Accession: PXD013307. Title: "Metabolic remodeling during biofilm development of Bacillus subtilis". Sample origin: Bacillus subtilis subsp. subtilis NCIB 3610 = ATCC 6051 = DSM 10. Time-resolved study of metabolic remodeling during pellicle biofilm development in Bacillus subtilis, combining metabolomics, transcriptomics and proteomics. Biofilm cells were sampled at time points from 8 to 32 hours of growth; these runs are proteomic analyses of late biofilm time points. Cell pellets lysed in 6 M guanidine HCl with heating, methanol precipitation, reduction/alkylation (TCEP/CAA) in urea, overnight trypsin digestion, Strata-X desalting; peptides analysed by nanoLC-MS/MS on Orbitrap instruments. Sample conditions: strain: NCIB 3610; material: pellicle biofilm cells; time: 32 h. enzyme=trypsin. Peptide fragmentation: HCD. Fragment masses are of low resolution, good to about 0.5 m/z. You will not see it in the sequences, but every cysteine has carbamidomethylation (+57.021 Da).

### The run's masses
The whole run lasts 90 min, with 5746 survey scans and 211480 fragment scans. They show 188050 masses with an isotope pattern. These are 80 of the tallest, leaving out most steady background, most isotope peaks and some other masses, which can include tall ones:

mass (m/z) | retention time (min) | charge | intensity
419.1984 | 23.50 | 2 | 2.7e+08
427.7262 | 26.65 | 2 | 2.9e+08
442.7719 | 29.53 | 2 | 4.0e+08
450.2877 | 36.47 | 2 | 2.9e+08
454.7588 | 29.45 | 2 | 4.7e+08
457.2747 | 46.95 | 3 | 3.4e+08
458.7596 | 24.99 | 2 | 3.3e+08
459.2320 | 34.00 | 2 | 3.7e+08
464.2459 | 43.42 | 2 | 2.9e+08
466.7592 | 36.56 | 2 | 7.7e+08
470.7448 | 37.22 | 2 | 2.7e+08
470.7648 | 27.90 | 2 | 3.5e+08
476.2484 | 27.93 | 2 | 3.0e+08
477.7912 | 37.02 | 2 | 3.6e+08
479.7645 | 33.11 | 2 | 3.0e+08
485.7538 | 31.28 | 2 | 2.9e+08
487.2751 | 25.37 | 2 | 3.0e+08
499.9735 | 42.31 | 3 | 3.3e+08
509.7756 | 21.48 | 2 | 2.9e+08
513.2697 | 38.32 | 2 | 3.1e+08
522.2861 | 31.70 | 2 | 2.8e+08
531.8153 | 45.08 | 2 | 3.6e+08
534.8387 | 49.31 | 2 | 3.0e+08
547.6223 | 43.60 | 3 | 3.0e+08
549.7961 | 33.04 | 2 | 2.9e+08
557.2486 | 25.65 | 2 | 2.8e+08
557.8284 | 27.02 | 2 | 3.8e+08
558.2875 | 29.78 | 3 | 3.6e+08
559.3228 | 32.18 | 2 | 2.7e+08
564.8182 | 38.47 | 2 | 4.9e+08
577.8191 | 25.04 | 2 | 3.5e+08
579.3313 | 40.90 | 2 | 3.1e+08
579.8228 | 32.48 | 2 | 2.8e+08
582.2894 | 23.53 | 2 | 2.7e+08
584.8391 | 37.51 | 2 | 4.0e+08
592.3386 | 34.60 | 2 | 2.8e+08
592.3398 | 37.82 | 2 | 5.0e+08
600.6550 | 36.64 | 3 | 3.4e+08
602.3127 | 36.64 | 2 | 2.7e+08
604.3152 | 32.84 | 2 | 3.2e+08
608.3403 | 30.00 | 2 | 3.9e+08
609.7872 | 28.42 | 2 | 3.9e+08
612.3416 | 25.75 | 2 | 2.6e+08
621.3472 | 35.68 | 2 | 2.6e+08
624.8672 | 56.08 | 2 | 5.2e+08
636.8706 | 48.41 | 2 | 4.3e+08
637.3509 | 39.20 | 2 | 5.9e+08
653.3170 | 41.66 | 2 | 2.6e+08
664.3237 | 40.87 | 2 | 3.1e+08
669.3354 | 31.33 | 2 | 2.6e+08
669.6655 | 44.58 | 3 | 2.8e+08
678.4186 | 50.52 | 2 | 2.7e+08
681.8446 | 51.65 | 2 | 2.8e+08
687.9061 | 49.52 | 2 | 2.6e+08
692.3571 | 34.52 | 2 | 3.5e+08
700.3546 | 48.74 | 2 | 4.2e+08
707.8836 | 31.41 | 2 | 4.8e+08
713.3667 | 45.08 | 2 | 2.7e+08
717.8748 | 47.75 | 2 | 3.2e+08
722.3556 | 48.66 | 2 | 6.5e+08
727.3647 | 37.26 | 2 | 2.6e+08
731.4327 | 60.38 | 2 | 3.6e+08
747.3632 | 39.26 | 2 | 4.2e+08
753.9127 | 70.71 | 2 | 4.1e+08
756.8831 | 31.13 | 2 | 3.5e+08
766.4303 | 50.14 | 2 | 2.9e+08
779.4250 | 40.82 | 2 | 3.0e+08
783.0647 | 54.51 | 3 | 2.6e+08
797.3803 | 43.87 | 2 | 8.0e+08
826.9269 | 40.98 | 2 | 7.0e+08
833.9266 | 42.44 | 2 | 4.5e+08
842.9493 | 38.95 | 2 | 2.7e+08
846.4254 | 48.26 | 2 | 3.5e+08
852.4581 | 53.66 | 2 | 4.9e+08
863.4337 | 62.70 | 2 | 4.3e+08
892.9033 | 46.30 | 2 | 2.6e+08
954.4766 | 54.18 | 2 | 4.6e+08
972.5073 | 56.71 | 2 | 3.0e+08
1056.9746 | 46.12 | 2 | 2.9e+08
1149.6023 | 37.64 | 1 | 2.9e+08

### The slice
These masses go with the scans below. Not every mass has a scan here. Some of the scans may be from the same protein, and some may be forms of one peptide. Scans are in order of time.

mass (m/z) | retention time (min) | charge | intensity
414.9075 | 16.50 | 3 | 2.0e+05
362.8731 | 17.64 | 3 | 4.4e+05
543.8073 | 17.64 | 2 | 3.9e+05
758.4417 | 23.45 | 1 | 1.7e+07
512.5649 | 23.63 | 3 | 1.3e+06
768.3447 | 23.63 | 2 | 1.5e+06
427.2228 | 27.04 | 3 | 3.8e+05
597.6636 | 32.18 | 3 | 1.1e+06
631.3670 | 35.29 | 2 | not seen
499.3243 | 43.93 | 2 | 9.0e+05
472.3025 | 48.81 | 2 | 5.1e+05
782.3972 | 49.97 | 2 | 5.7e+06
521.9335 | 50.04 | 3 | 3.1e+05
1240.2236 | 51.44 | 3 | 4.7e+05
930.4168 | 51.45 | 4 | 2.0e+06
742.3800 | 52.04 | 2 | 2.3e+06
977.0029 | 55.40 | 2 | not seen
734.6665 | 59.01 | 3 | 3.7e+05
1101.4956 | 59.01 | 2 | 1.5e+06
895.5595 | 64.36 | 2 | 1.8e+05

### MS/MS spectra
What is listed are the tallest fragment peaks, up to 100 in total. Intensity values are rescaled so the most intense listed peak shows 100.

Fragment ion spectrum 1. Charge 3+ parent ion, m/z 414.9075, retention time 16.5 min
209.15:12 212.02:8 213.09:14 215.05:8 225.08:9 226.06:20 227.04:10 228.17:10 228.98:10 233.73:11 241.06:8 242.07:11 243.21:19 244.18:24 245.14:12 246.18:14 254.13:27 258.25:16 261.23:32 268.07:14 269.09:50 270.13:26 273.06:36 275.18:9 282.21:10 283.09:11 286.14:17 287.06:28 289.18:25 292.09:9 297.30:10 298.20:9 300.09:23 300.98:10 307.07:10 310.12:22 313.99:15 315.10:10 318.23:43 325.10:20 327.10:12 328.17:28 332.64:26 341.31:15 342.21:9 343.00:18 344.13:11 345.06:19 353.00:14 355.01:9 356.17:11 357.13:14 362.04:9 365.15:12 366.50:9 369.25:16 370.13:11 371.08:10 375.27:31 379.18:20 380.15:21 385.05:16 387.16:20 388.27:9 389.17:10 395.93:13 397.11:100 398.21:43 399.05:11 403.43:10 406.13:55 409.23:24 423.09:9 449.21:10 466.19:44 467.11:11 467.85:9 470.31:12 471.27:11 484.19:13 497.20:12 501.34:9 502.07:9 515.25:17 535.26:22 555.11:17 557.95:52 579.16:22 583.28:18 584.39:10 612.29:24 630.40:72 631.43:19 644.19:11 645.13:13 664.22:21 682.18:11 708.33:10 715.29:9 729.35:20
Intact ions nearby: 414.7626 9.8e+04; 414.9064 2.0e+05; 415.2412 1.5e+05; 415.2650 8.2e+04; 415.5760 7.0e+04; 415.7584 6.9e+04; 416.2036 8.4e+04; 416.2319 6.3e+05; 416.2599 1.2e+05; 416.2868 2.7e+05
Interpretation: GAIRHEIYKR (confidence 99%)
Protein: Uncharacterized protein YjcN (yjcN, O31636)
What each peak is: {"b3": 242.07, "y3": 466.19, "y3 M+1": 467.11, "y7^2": 501.34, "b5": 535.26, "y8^2": 557.95, "y4": 579.16, "b6": 664.22, "y5": 708.33}

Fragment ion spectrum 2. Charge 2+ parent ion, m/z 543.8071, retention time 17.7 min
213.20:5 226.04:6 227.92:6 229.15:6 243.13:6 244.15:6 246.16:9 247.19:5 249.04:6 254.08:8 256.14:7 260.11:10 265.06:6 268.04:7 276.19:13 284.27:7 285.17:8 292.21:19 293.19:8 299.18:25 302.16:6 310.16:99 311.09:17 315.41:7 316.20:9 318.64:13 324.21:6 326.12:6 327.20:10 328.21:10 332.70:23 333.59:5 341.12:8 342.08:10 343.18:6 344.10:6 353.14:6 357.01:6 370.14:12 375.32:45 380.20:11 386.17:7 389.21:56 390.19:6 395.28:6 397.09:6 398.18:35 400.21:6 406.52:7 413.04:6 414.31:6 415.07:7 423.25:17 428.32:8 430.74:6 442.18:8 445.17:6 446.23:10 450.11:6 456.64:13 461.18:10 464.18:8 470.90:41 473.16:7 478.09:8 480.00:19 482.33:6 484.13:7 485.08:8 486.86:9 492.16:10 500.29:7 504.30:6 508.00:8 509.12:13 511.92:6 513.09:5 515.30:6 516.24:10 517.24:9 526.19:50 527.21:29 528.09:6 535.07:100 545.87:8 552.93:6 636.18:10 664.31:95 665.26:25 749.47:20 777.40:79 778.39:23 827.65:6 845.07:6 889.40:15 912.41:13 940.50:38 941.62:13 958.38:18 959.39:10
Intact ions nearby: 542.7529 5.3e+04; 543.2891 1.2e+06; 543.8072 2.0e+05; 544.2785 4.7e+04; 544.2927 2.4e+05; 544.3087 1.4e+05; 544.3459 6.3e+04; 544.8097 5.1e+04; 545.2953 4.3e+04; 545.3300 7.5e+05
Compared with scan 1, the neutral mass is about 156.10 Da lighter. Recurring here: that scan's b6. Shifted by that mass, divided by the ion's charge: that scan's y3 to 310.16 (y2 here), y4 to 423.25 (y3 here), y8^2 to 480.00 (y7^2 here).
Interpretation: GAIRHEIYK (confidence 99%)
Protein: Uncharacterized protein YjcN (yjcN, O31636)
What each peak is: {"y2-H2O": 292.21, "y2": 310.16, "b4-H2O": 380.20, "b7^2": 389.21, "b4": 398.18, "y3": 423.25, "b8^2 or y7-H2O^2": 470.90, "y7^2": 480.00, "p-H2O^2": 535.07, "b6": 664.31, "b6 M+1": 665.26, "b7": 777.40, "b7 M+1": 778.39, "b8": 940.50, "b8 M+1": 941.62, "y7": 958.38, "y7 M+1": 959.39}

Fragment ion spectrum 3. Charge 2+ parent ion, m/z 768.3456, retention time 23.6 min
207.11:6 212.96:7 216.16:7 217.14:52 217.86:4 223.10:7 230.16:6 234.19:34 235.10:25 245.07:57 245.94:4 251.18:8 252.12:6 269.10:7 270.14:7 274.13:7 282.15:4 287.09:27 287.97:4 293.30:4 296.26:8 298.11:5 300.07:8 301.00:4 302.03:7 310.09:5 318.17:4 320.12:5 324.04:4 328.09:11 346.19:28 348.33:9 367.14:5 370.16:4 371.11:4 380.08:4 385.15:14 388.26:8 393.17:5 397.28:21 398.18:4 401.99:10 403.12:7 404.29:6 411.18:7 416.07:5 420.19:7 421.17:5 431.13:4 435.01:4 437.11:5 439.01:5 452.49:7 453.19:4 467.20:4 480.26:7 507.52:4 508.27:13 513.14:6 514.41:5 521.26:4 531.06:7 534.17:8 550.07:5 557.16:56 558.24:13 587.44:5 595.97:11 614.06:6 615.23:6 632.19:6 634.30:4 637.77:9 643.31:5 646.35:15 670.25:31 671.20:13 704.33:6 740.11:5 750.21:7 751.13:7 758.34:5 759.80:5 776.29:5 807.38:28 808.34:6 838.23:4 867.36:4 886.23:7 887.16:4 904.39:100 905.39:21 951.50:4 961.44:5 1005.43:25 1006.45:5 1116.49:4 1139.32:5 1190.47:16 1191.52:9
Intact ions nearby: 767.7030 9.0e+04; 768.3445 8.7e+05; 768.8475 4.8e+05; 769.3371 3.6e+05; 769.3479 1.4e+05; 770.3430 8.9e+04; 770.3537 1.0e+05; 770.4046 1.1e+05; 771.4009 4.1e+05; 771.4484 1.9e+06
Interpretation: DETGQTPHLCYSK (confidence 99%)
Protein: Uncharacterized protein YjcN (yjcN, O31636)
What each peak is: {"y2-H2O": 216.16, "a2": 217.14, "y2": 234.19, "b2": 245.07, "a3": 318.17, "b3-H2O": 328.09, "b3": 346.19, "b4-H2O": 385.15, "y3": 397.28, "y3 M+1": 398.18, "b4": 403.12, "b5-H2O": 513.14, "y4": 557.16, "y4 M+1": 558.24, "y10^2": 595.97, "b6": 632.19, "y11^2": 646.35, "y5": 670.25, "y5 M+1": 671.20, "y6": 807.38, "y6 M+1": 808.34, "y7": 904.39, "y7 M+1": 905.39, "b9-H2O": 961.44, "y8": 1005.43, "y8 M+1": 1006.45, "y9-NH3": 1116.49, "y10": 1190.47, "y10 M+1": 1191.52}

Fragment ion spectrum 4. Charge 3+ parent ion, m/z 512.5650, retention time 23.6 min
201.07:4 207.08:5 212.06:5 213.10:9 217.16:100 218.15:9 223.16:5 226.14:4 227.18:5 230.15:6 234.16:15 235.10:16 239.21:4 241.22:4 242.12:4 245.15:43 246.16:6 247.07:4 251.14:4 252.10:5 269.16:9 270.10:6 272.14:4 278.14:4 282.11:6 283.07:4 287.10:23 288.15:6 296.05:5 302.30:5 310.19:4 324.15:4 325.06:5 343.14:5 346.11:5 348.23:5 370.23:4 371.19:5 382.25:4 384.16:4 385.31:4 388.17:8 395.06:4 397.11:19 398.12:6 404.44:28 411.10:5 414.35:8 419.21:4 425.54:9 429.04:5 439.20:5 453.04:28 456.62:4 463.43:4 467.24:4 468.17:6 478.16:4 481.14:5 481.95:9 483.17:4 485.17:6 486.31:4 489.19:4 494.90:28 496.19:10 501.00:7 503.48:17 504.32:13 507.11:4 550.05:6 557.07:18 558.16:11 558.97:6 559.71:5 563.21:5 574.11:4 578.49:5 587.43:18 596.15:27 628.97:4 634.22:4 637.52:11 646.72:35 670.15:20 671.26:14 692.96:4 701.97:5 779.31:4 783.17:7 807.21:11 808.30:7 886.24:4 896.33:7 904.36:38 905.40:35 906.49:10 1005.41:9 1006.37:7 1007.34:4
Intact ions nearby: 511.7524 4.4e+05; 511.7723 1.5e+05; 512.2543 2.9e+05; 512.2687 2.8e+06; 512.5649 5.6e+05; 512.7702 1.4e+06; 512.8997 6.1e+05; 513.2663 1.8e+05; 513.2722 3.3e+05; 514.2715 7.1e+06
Same neutral mass as scan 3, at another charge and at about the same time. The peaks in common include scan 3's y3, y4, y5, y6, y7, y8, y10^2 and y11^2.
Interpretation: DETGQTPHLCYSK (confidence 99%)
Protein: Uncharacterized protein YjcN (yjcN, O31636)
What each peak is: {"a2": 217.16, "y2": 234.16, "b2": 245.15, "b3": 346.11, "y3": 397.11, "y3 M+1": 398.12, "y6^2": 404.44, "y7^2": 453.04, "y8^2": 503.48, "y4": 557.07, "y10^2": 596.15, "y11^2": 646.72, "y5": 670.15, "y6": 807.21, "y6 M+1": 808.30, "y7": 904.36, "y8": 1005.41, "y8 M+1": 1006.37}

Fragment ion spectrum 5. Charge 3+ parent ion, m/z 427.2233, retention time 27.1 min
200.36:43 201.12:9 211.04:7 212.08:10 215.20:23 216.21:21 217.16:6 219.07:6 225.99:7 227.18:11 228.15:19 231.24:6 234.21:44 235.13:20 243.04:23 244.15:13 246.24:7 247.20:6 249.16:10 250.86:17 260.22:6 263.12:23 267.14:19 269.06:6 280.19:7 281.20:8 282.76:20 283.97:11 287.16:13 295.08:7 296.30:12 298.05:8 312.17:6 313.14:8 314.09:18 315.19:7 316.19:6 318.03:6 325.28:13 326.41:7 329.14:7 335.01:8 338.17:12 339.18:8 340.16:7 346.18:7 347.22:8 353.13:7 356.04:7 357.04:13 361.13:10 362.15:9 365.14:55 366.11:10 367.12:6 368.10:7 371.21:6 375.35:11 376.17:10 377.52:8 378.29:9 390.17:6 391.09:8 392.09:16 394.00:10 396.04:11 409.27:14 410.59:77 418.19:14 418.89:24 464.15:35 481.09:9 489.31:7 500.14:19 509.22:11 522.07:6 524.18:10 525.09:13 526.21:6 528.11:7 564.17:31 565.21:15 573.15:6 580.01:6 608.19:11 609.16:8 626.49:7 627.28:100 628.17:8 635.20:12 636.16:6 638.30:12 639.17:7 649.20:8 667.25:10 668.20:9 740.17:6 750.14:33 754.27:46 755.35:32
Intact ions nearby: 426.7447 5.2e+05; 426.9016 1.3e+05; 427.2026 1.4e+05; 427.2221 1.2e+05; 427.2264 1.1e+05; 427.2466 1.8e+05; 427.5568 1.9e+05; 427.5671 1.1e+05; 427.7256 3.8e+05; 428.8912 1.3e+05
Interpretation: unknown

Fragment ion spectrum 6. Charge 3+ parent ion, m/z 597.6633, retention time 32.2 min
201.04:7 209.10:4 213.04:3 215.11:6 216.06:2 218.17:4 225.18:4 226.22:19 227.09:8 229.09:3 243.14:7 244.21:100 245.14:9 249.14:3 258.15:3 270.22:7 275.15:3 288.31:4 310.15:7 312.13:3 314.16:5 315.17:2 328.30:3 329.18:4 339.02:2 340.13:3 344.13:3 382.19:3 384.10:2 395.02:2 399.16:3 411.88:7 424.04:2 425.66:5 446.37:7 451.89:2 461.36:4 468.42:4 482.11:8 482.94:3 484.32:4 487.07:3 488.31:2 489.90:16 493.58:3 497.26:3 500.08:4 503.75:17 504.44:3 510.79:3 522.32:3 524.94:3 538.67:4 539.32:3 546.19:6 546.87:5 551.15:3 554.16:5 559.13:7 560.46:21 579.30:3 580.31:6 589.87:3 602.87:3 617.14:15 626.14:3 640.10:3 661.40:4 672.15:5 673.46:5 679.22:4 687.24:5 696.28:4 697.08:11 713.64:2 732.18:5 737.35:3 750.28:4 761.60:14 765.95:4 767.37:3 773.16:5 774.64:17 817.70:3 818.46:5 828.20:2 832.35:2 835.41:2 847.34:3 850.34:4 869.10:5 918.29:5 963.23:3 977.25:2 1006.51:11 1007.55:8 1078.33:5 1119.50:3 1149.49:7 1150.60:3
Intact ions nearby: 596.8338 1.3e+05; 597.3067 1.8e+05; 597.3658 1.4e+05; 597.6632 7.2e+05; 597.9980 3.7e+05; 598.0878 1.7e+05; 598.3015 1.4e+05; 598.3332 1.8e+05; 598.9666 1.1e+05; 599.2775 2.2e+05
Interpretation: GVIEAAGRDHIIISDPK (confidence 99%)
Protein: Spore coat protein GerQ (gerQ, P39620)
What each peak is: {"y2-H2O": 226.22, "y2": 244.21, "b3": 270.22, "b10^2": 503.75, "b11^2": 560.46, "b7-H2O": 580.31, "b12^2 or y11-H2O^2": 617.14, "y12^2": 661.40, "y13^2": 697.08, "y14^2": 761.60, "b15^2": 774.64, "b10": 1006.51, "b10 M+1": 1007.55}

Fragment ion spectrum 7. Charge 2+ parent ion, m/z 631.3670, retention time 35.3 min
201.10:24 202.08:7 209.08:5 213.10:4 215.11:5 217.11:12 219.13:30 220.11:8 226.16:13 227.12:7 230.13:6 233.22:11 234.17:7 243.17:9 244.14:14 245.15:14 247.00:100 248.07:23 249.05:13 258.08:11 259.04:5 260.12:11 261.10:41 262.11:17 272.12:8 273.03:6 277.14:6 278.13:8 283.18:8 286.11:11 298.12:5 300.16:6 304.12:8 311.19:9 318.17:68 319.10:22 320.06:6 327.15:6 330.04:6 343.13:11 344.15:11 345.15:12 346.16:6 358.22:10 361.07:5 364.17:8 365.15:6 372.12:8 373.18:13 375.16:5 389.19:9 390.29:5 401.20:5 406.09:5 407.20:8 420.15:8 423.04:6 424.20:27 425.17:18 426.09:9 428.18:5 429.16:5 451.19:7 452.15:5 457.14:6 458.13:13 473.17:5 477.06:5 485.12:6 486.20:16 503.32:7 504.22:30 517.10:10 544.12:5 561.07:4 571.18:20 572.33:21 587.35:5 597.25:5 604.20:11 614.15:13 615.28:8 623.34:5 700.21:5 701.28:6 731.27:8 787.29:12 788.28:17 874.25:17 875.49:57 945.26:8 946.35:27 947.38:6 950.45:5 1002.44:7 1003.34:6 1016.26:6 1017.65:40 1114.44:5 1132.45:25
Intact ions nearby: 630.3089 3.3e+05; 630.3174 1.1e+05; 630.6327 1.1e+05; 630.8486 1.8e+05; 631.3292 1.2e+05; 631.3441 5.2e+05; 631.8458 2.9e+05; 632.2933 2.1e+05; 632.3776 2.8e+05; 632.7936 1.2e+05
Interpretation: unknown

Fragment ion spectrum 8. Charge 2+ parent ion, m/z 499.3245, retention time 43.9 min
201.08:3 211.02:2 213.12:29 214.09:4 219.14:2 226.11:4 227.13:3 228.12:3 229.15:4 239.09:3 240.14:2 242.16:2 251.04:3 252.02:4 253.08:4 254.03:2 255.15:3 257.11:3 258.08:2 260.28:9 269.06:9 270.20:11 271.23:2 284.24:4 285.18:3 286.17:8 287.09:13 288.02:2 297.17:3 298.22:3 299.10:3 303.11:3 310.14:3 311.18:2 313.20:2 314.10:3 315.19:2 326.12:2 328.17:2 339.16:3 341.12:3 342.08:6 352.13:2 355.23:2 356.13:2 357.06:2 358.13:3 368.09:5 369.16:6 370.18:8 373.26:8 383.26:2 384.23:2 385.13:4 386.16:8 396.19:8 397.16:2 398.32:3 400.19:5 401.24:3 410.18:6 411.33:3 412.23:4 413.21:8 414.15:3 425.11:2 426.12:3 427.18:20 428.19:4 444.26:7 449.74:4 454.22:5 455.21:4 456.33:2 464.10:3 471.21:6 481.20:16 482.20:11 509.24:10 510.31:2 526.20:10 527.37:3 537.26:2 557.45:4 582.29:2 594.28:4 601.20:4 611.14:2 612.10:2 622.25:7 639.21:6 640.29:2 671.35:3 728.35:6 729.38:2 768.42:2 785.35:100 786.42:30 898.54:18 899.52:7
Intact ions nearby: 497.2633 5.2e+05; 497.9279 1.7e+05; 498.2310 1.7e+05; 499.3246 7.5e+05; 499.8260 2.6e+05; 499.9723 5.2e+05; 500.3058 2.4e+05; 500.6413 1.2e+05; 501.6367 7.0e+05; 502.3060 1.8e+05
Interpretation: VLGGNLALLK (confidence 99%)
Protein: Type II restriction enzyme BsuMI component YdjA (ydjA, O34303)
What each peak is: {"b2": 213.12, "y2": 260.28, "b3": 270.20, "y3-H2O": 355.23, "y3": 373.26, "y4-NH3": 427.18, "y4-NH3 M+1": 428.19, "y4": 444.26, "a6": 526.20, "b6-NH3": 537.26, "y5": 557.45, "y8-NH3": 768.42, "y8": 785.35, "y8 M+1": 786.42, "y9": 898.54, "y9 M+1": 899.52}

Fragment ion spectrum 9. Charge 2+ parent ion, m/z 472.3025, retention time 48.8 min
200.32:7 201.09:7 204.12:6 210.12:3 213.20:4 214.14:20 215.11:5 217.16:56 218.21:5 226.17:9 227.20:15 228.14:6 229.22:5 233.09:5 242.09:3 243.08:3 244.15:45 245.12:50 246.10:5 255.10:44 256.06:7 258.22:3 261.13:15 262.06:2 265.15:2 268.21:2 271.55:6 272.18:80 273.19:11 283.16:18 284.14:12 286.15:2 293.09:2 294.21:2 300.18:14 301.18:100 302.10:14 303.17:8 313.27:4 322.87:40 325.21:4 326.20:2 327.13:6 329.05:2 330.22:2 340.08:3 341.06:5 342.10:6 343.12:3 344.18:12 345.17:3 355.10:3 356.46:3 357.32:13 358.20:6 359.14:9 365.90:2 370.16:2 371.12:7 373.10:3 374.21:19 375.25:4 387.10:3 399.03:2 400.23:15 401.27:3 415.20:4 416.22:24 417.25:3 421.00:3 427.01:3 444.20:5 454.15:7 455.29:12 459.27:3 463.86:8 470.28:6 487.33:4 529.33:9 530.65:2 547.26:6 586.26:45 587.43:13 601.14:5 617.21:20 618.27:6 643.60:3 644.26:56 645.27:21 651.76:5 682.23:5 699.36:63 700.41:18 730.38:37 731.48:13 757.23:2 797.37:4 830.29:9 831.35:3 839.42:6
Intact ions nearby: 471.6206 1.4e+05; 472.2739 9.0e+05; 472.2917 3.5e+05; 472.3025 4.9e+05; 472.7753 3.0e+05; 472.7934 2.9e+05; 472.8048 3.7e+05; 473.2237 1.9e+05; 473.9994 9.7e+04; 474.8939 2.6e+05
Interpretation: NVIFILPK (confidence 99%)
Protein: Type II restriction enzyme BsuMI component YdjA (ydjA, O34303)
What each peak is: {"b2": 214.14, "y2-H2O": 226.17, "y2": 244.15, "b3": 327.13, "y3": 357.32, "y4": 470.28, "y5": 617.21, "y5 M+1": 618.27, "y6": 730.38, "y6 M+1": 731.48}

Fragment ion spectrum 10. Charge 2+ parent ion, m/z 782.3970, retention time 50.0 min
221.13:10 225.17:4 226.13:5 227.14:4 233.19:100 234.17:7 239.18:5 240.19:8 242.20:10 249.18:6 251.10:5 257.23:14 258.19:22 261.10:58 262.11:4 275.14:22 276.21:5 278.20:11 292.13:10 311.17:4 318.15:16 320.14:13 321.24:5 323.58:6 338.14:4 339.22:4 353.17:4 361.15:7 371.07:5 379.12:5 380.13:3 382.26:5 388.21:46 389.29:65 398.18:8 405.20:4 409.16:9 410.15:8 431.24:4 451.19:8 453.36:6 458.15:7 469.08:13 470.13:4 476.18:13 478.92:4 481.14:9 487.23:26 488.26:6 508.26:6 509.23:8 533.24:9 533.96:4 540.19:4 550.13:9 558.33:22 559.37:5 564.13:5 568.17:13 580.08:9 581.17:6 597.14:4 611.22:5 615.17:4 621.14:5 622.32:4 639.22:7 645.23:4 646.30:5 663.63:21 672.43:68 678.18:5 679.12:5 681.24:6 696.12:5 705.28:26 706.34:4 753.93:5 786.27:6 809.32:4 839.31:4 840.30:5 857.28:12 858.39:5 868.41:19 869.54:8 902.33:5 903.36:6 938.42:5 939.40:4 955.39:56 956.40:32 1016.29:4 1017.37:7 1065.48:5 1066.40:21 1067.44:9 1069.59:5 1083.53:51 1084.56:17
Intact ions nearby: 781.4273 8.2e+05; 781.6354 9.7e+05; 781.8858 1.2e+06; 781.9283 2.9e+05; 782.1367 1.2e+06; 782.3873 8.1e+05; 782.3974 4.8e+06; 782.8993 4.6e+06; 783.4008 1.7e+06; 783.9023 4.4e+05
Interpretation: GYPYQSYFAVLQK (confidence 99%)
Protein: Uncharacterized protein YjcN (yjcN, O31636)
What each peak is: {"b2": 221.13, "y2-NH3": 258.19, "y2": 275.14, "b3": 318.15, "y3": 388.21, "b4": 481.14, "y4": 487.23, "y4 M+1": 488.26, "y9-H2O^2": 533.24, "y5": 558.33, "y5 M+1": 559.37, "y11^2": 672.43, "b6-H2O": 678.18, "y6": 705.28, "y6 M+1": 706.34, "y7": 868.41, "y7 M+1": 869.54, "y8-NH3": 938.42, "y8-NH3 M+1": 939.40, "y8": 955.39, "y8 M+1": 956.40, "y9-H2O": 1065.48, "y9": 1083.53, "y9 M+1": 1084.56}

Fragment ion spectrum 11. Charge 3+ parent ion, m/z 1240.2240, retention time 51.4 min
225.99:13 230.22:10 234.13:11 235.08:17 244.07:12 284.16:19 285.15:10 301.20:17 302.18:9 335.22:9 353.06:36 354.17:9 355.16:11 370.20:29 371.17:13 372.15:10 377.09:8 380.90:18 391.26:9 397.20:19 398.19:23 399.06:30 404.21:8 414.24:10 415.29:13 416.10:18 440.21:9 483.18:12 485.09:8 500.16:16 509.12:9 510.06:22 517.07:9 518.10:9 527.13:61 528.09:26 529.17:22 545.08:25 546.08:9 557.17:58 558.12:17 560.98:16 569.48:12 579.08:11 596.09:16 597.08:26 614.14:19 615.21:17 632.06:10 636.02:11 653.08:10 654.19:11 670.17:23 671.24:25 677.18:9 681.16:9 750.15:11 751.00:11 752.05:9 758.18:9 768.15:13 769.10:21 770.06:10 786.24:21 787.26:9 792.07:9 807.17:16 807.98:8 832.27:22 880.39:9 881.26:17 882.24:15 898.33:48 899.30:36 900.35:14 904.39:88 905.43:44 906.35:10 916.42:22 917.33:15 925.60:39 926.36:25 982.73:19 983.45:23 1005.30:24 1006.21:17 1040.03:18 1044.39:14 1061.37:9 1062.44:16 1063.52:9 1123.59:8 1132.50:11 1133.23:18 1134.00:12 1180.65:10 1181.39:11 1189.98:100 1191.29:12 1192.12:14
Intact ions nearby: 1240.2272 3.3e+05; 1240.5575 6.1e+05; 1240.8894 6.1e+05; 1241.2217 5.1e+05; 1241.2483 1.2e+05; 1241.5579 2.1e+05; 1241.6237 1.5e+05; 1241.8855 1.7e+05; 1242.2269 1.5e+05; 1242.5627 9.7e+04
Compared with scan 3, this peptide measures about 2182.97 Da heavier. Recurring here: that scan's y2, y3, y4, y5, y6, y7 and y8.
Interpretation: EGDNESGNLYYVNWLDWKDETGQTPHLCYSK (confidence 99%)
Protein: Uncharacterized protein YjcN (yjcN, O31636)
What each peak is: {"y2": 234.13, "y3": 397.20, "b4": 416.10, "b5-H2O": 527.13, "b5-H2O M+1": 528.09, "b5": 545.08, "b5 M+1": 546.08, "y4": 557.17, "y4 M+1": 558.12, "b6-H2O": 614.14, "b6": 632.06, "y5": 670.17, "y6": 807.17, "y6 M+1": 807.98, "b9-H2O": 898.33, "y7": 904.39, "y7 M+1": 905.43, "b9 or y15-H2O^2": 916.42, "y15^2": 925.60, "y8": 1005.30, "y8 M+1": 1006.21, "b10-H2O": 1061.37, "y18^2": 1132.50, "y19^2": 1189.98}

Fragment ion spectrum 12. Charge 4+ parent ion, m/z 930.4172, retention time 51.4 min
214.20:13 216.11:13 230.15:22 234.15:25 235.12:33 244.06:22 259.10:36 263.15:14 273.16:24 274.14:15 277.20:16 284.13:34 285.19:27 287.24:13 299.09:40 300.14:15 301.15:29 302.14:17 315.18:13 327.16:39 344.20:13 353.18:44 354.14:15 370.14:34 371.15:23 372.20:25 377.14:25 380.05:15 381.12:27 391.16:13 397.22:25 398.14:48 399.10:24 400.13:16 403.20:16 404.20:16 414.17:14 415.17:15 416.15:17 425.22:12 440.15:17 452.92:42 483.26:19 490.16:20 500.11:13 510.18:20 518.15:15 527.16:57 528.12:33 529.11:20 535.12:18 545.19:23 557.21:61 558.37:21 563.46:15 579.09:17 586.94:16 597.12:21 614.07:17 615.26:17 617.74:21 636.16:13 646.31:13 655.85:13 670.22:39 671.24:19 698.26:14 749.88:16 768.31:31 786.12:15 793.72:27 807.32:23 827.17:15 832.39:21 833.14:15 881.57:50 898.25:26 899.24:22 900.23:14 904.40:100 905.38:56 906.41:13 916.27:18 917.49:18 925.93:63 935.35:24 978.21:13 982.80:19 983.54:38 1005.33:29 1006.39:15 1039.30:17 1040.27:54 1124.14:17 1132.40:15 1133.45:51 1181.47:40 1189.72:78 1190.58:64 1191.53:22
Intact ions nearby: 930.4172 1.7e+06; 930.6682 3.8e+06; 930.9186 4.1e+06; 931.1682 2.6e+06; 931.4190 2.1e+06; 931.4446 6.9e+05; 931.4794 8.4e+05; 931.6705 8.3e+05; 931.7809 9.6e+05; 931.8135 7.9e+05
Same neutral mass as scan 11, in a different charge state and at about the same time. Shared peaks include that scan's y3, y4, y5, y6, y7, y8, y18^2 and y19^2.
Interpretation: EGDNESGNLYYVNWLDWKDETGQTPHLCYSK (confidence 99%)
Protein: Uncharacterized protein YjcN (yjcN, O31636)
What each peak is: {"y2-H2O": 216.11, "y2": 234.15, "y3": 397.22, "b4": 416.15, "b5-H2O": 527.16, "b5": 545.19, "y4": 557.21, "y4 M+1": 558.37, "y5": 670.22, "y5 M+1": 671.24, "y13^2": 768.31, "y6": 807.32, "b9-H2O": 898.25, "y7": 904.40, "y7 M+1": 905.38, "b9": 916.27, "b16^2 or y22^3": 935.35, "y16^2": 982.80, "y8": 1005.33, "y8 M+1": 1006.39, "y18^2": 1132.40, "y9": 1133.45, "y19^2": 1189.72}

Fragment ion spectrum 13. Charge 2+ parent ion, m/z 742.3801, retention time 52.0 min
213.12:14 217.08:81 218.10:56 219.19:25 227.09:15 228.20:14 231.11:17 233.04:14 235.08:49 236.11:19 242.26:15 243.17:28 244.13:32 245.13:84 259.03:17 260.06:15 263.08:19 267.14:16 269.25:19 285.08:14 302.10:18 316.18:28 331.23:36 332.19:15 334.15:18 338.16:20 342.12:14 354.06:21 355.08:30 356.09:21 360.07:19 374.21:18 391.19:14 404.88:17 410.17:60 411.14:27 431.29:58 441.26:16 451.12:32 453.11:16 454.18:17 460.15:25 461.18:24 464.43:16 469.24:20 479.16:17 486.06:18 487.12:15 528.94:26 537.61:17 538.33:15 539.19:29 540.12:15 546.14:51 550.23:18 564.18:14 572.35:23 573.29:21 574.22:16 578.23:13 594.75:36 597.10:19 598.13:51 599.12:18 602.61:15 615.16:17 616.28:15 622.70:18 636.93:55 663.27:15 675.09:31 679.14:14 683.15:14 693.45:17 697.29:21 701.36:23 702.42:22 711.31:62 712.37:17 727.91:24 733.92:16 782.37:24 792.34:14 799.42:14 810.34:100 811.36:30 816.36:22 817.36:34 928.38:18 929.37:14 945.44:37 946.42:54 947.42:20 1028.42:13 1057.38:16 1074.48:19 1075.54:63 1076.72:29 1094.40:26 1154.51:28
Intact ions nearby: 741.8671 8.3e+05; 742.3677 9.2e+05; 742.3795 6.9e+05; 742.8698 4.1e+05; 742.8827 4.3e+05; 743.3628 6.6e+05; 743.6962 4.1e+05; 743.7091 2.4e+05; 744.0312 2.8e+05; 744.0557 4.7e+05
Interpretation: no reliable match

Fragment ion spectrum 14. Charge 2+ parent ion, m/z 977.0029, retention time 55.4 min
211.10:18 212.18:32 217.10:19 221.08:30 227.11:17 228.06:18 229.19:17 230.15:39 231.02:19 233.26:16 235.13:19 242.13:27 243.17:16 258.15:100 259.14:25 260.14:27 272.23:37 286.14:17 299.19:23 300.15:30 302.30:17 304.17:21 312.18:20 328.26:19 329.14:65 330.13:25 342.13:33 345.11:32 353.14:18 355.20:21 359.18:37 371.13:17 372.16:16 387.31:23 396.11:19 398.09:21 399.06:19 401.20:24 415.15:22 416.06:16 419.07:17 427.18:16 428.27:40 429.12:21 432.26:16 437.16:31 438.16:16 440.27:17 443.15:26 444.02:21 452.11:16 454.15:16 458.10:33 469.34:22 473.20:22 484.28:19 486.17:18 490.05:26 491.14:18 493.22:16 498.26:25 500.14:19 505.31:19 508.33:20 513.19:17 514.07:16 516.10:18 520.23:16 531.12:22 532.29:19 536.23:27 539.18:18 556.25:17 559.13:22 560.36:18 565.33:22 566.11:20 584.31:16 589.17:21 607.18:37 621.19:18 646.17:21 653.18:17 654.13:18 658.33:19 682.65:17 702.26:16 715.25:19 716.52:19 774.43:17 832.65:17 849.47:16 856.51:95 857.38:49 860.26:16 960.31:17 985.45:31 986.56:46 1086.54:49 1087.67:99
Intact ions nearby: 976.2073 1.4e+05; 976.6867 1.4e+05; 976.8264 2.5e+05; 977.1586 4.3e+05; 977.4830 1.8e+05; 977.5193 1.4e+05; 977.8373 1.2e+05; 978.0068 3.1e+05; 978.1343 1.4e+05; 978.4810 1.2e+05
Interpretation: GYTDVALFTEPISSISPR (confidence 99%)
Protein: HTH-type transcriptional regulator KdgR (kdgR, P50844)
What each peak is: {"b2": 221.08, "y2": 272.23, "b3-H2O": 304.17, "y3-NH3": 342.13, "y3": 359.18, "b4-H2O": 419.07, "b4": 437.16, "b5": 536.23, "b6-H2O": 589.17, "b6": 607.18, "b7-H2O": 702.26, "b8-H2O": 849.47, "y8": 856.51, "y8 M+1": 857.38, "y9": 985.45, "y10": 1086.54}

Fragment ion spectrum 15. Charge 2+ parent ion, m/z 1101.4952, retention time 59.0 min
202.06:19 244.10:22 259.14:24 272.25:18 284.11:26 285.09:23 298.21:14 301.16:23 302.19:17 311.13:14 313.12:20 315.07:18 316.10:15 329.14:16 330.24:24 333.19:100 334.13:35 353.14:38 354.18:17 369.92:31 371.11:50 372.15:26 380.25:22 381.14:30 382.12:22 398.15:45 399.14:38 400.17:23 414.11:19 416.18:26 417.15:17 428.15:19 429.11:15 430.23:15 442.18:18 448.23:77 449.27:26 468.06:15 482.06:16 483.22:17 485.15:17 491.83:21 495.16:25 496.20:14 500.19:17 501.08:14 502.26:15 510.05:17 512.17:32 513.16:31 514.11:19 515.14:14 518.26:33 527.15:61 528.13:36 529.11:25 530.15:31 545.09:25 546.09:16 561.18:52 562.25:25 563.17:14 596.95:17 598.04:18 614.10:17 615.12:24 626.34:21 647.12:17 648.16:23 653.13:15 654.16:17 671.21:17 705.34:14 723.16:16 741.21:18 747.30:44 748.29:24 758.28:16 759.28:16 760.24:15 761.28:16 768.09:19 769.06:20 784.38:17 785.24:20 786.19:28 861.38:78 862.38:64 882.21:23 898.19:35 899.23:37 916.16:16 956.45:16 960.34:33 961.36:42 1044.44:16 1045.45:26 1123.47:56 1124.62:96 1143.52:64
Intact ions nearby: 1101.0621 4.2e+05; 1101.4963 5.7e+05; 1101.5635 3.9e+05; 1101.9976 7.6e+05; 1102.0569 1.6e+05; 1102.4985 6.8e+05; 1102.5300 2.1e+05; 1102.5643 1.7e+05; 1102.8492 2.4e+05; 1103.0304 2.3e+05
Compared with scan 12, the neutral mass is about 1516.66 Da lighter. The peaks in common include scan 12's b4, b5 and b9.
Interpretation: EGDNESGNLYYVNWLDWK (confidence 99%)
Protein: Uncharacterized protein YjcN (yjcN, O31636)
What each peak is: {"b3-H2O": 284.11, "y2-H2O": 315.07, "y2": 333.19, "b4-H2O": 398.15, "b4": 416.18, "y3": 448.23, "y3 M+1": 449.27, "b5-H2O": 527.15, "b5": 545.09, "y4": 561.18, "y4 M+1": 562.25, "b6-H2O": 614.10, "b6-NH3": 615.12, "b7-H2O": 671.21, "y5": 747.30, "y5 M+1": 748.29, "b8-H2O": 785.24, "b8-NH3": 786.19, "y6": 861.38, "b9": 916.16, "y7": 960.34, "y8": 1123.47}

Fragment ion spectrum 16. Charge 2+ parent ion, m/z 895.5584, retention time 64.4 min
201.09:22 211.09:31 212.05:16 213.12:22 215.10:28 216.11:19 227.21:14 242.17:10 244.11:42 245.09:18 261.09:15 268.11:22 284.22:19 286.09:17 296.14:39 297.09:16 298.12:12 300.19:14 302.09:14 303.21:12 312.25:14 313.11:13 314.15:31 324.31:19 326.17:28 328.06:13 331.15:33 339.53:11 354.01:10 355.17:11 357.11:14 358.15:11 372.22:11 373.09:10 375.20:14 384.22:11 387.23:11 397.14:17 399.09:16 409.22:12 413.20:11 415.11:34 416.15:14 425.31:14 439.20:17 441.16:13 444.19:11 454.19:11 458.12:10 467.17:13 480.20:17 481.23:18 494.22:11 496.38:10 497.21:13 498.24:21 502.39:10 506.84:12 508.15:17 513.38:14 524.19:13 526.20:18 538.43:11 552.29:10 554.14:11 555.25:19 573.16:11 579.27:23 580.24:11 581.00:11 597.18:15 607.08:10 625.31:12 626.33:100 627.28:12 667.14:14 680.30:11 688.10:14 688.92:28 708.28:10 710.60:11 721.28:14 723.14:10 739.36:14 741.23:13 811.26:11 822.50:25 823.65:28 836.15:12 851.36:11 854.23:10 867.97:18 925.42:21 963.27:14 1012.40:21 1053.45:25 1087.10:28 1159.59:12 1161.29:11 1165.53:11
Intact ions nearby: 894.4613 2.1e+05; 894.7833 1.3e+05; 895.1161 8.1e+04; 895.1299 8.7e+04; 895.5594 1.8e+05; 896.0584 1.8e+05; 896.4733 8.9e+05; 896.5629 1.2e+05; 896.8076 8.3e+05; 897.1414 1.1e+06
Interpretation: LSITPLLTEPVVLAVPK (confidence 90%)
Protein: Uncharacterized HTH-type transcriptional regulator YcgK (ycgK, P94387)
What each peak is: {"b2": 201.09, "y2": 244.11, "a3": 286.09, "b3-H2O": 296.14, "b3": 314.15, "y3-NH3": 326.17, "a4": 387.23, "b4-H2O or y4-NH3": 397.14, "b4": 415.11, "b5-H2O": 494.22, "b6": 625.31, "y6": 626.33, "y6 M+1": 627.28, "y8": 822.50}

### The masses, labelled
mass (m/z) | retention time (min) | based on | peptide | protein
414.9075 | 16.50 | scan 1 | GAIRHEIYKR | yjcN
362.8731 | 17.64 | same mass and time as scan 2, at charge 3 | GAIRHEIYK | yjcN
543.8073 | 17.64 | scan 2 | GAIRHEIYK | yjcN
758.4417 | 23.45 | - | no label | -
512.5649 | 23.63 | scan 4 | DETGQTPHLCYSK | yjcN
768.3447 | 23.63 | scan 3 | DETGQTPHLCYSK | yjcN
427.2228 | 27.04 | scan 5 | no label | -
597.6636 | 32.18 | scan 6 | GVIEAAGRDHIIISDPK | gerQ
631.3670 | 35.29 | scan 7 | no label | -
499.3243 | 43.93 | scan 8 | VLGGNLALLK | ydjA
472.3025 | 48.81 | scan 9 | NVIFILPK | ydjA
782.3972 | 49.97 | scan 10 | GYPYQSYFAVLQK | yjcN
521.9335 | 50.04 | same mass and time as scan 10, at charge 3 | GYPYQSYFAVLQK | yjcN
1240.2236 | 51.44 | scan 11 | EGDNESGNLYYVNWLDWKDETGQTPHLCYSK | yjcN
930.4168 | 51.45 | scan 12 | EGDNESGNLYYVNWLDWKDETGQTPHLCYSK | yjcN
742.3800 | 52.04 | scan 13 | no label | -
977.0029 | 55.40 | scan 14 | GYTDVALFTEPISSISPR | kdgR
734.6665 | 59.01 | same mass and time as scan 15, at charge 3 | EGDNESGNLYYVNWLDWK | yjcN
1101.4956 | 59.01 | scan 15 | EGDNESGNLYYVNWLDWK | yjcN
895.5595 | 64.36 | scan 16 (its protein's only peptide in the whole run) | LSITPLLTEPVVLAVPK | ycgK (rests on one peptide)

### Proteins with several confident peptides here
- Scans 1, 2, 3, 4, 10, 11, 12 and 15: 6 peptides of Uncharacterized protein YjcN (yjcN, O31636). These scans cover residues 37-59 and 61-91 of its 106 residues.
- Scans 8 and 9: 2 peptides of Type II restriction enzyme BsuMI component YdjA (ydjA, O34303). These scans cover residues 22-31 and 57-64 of its 465 residues.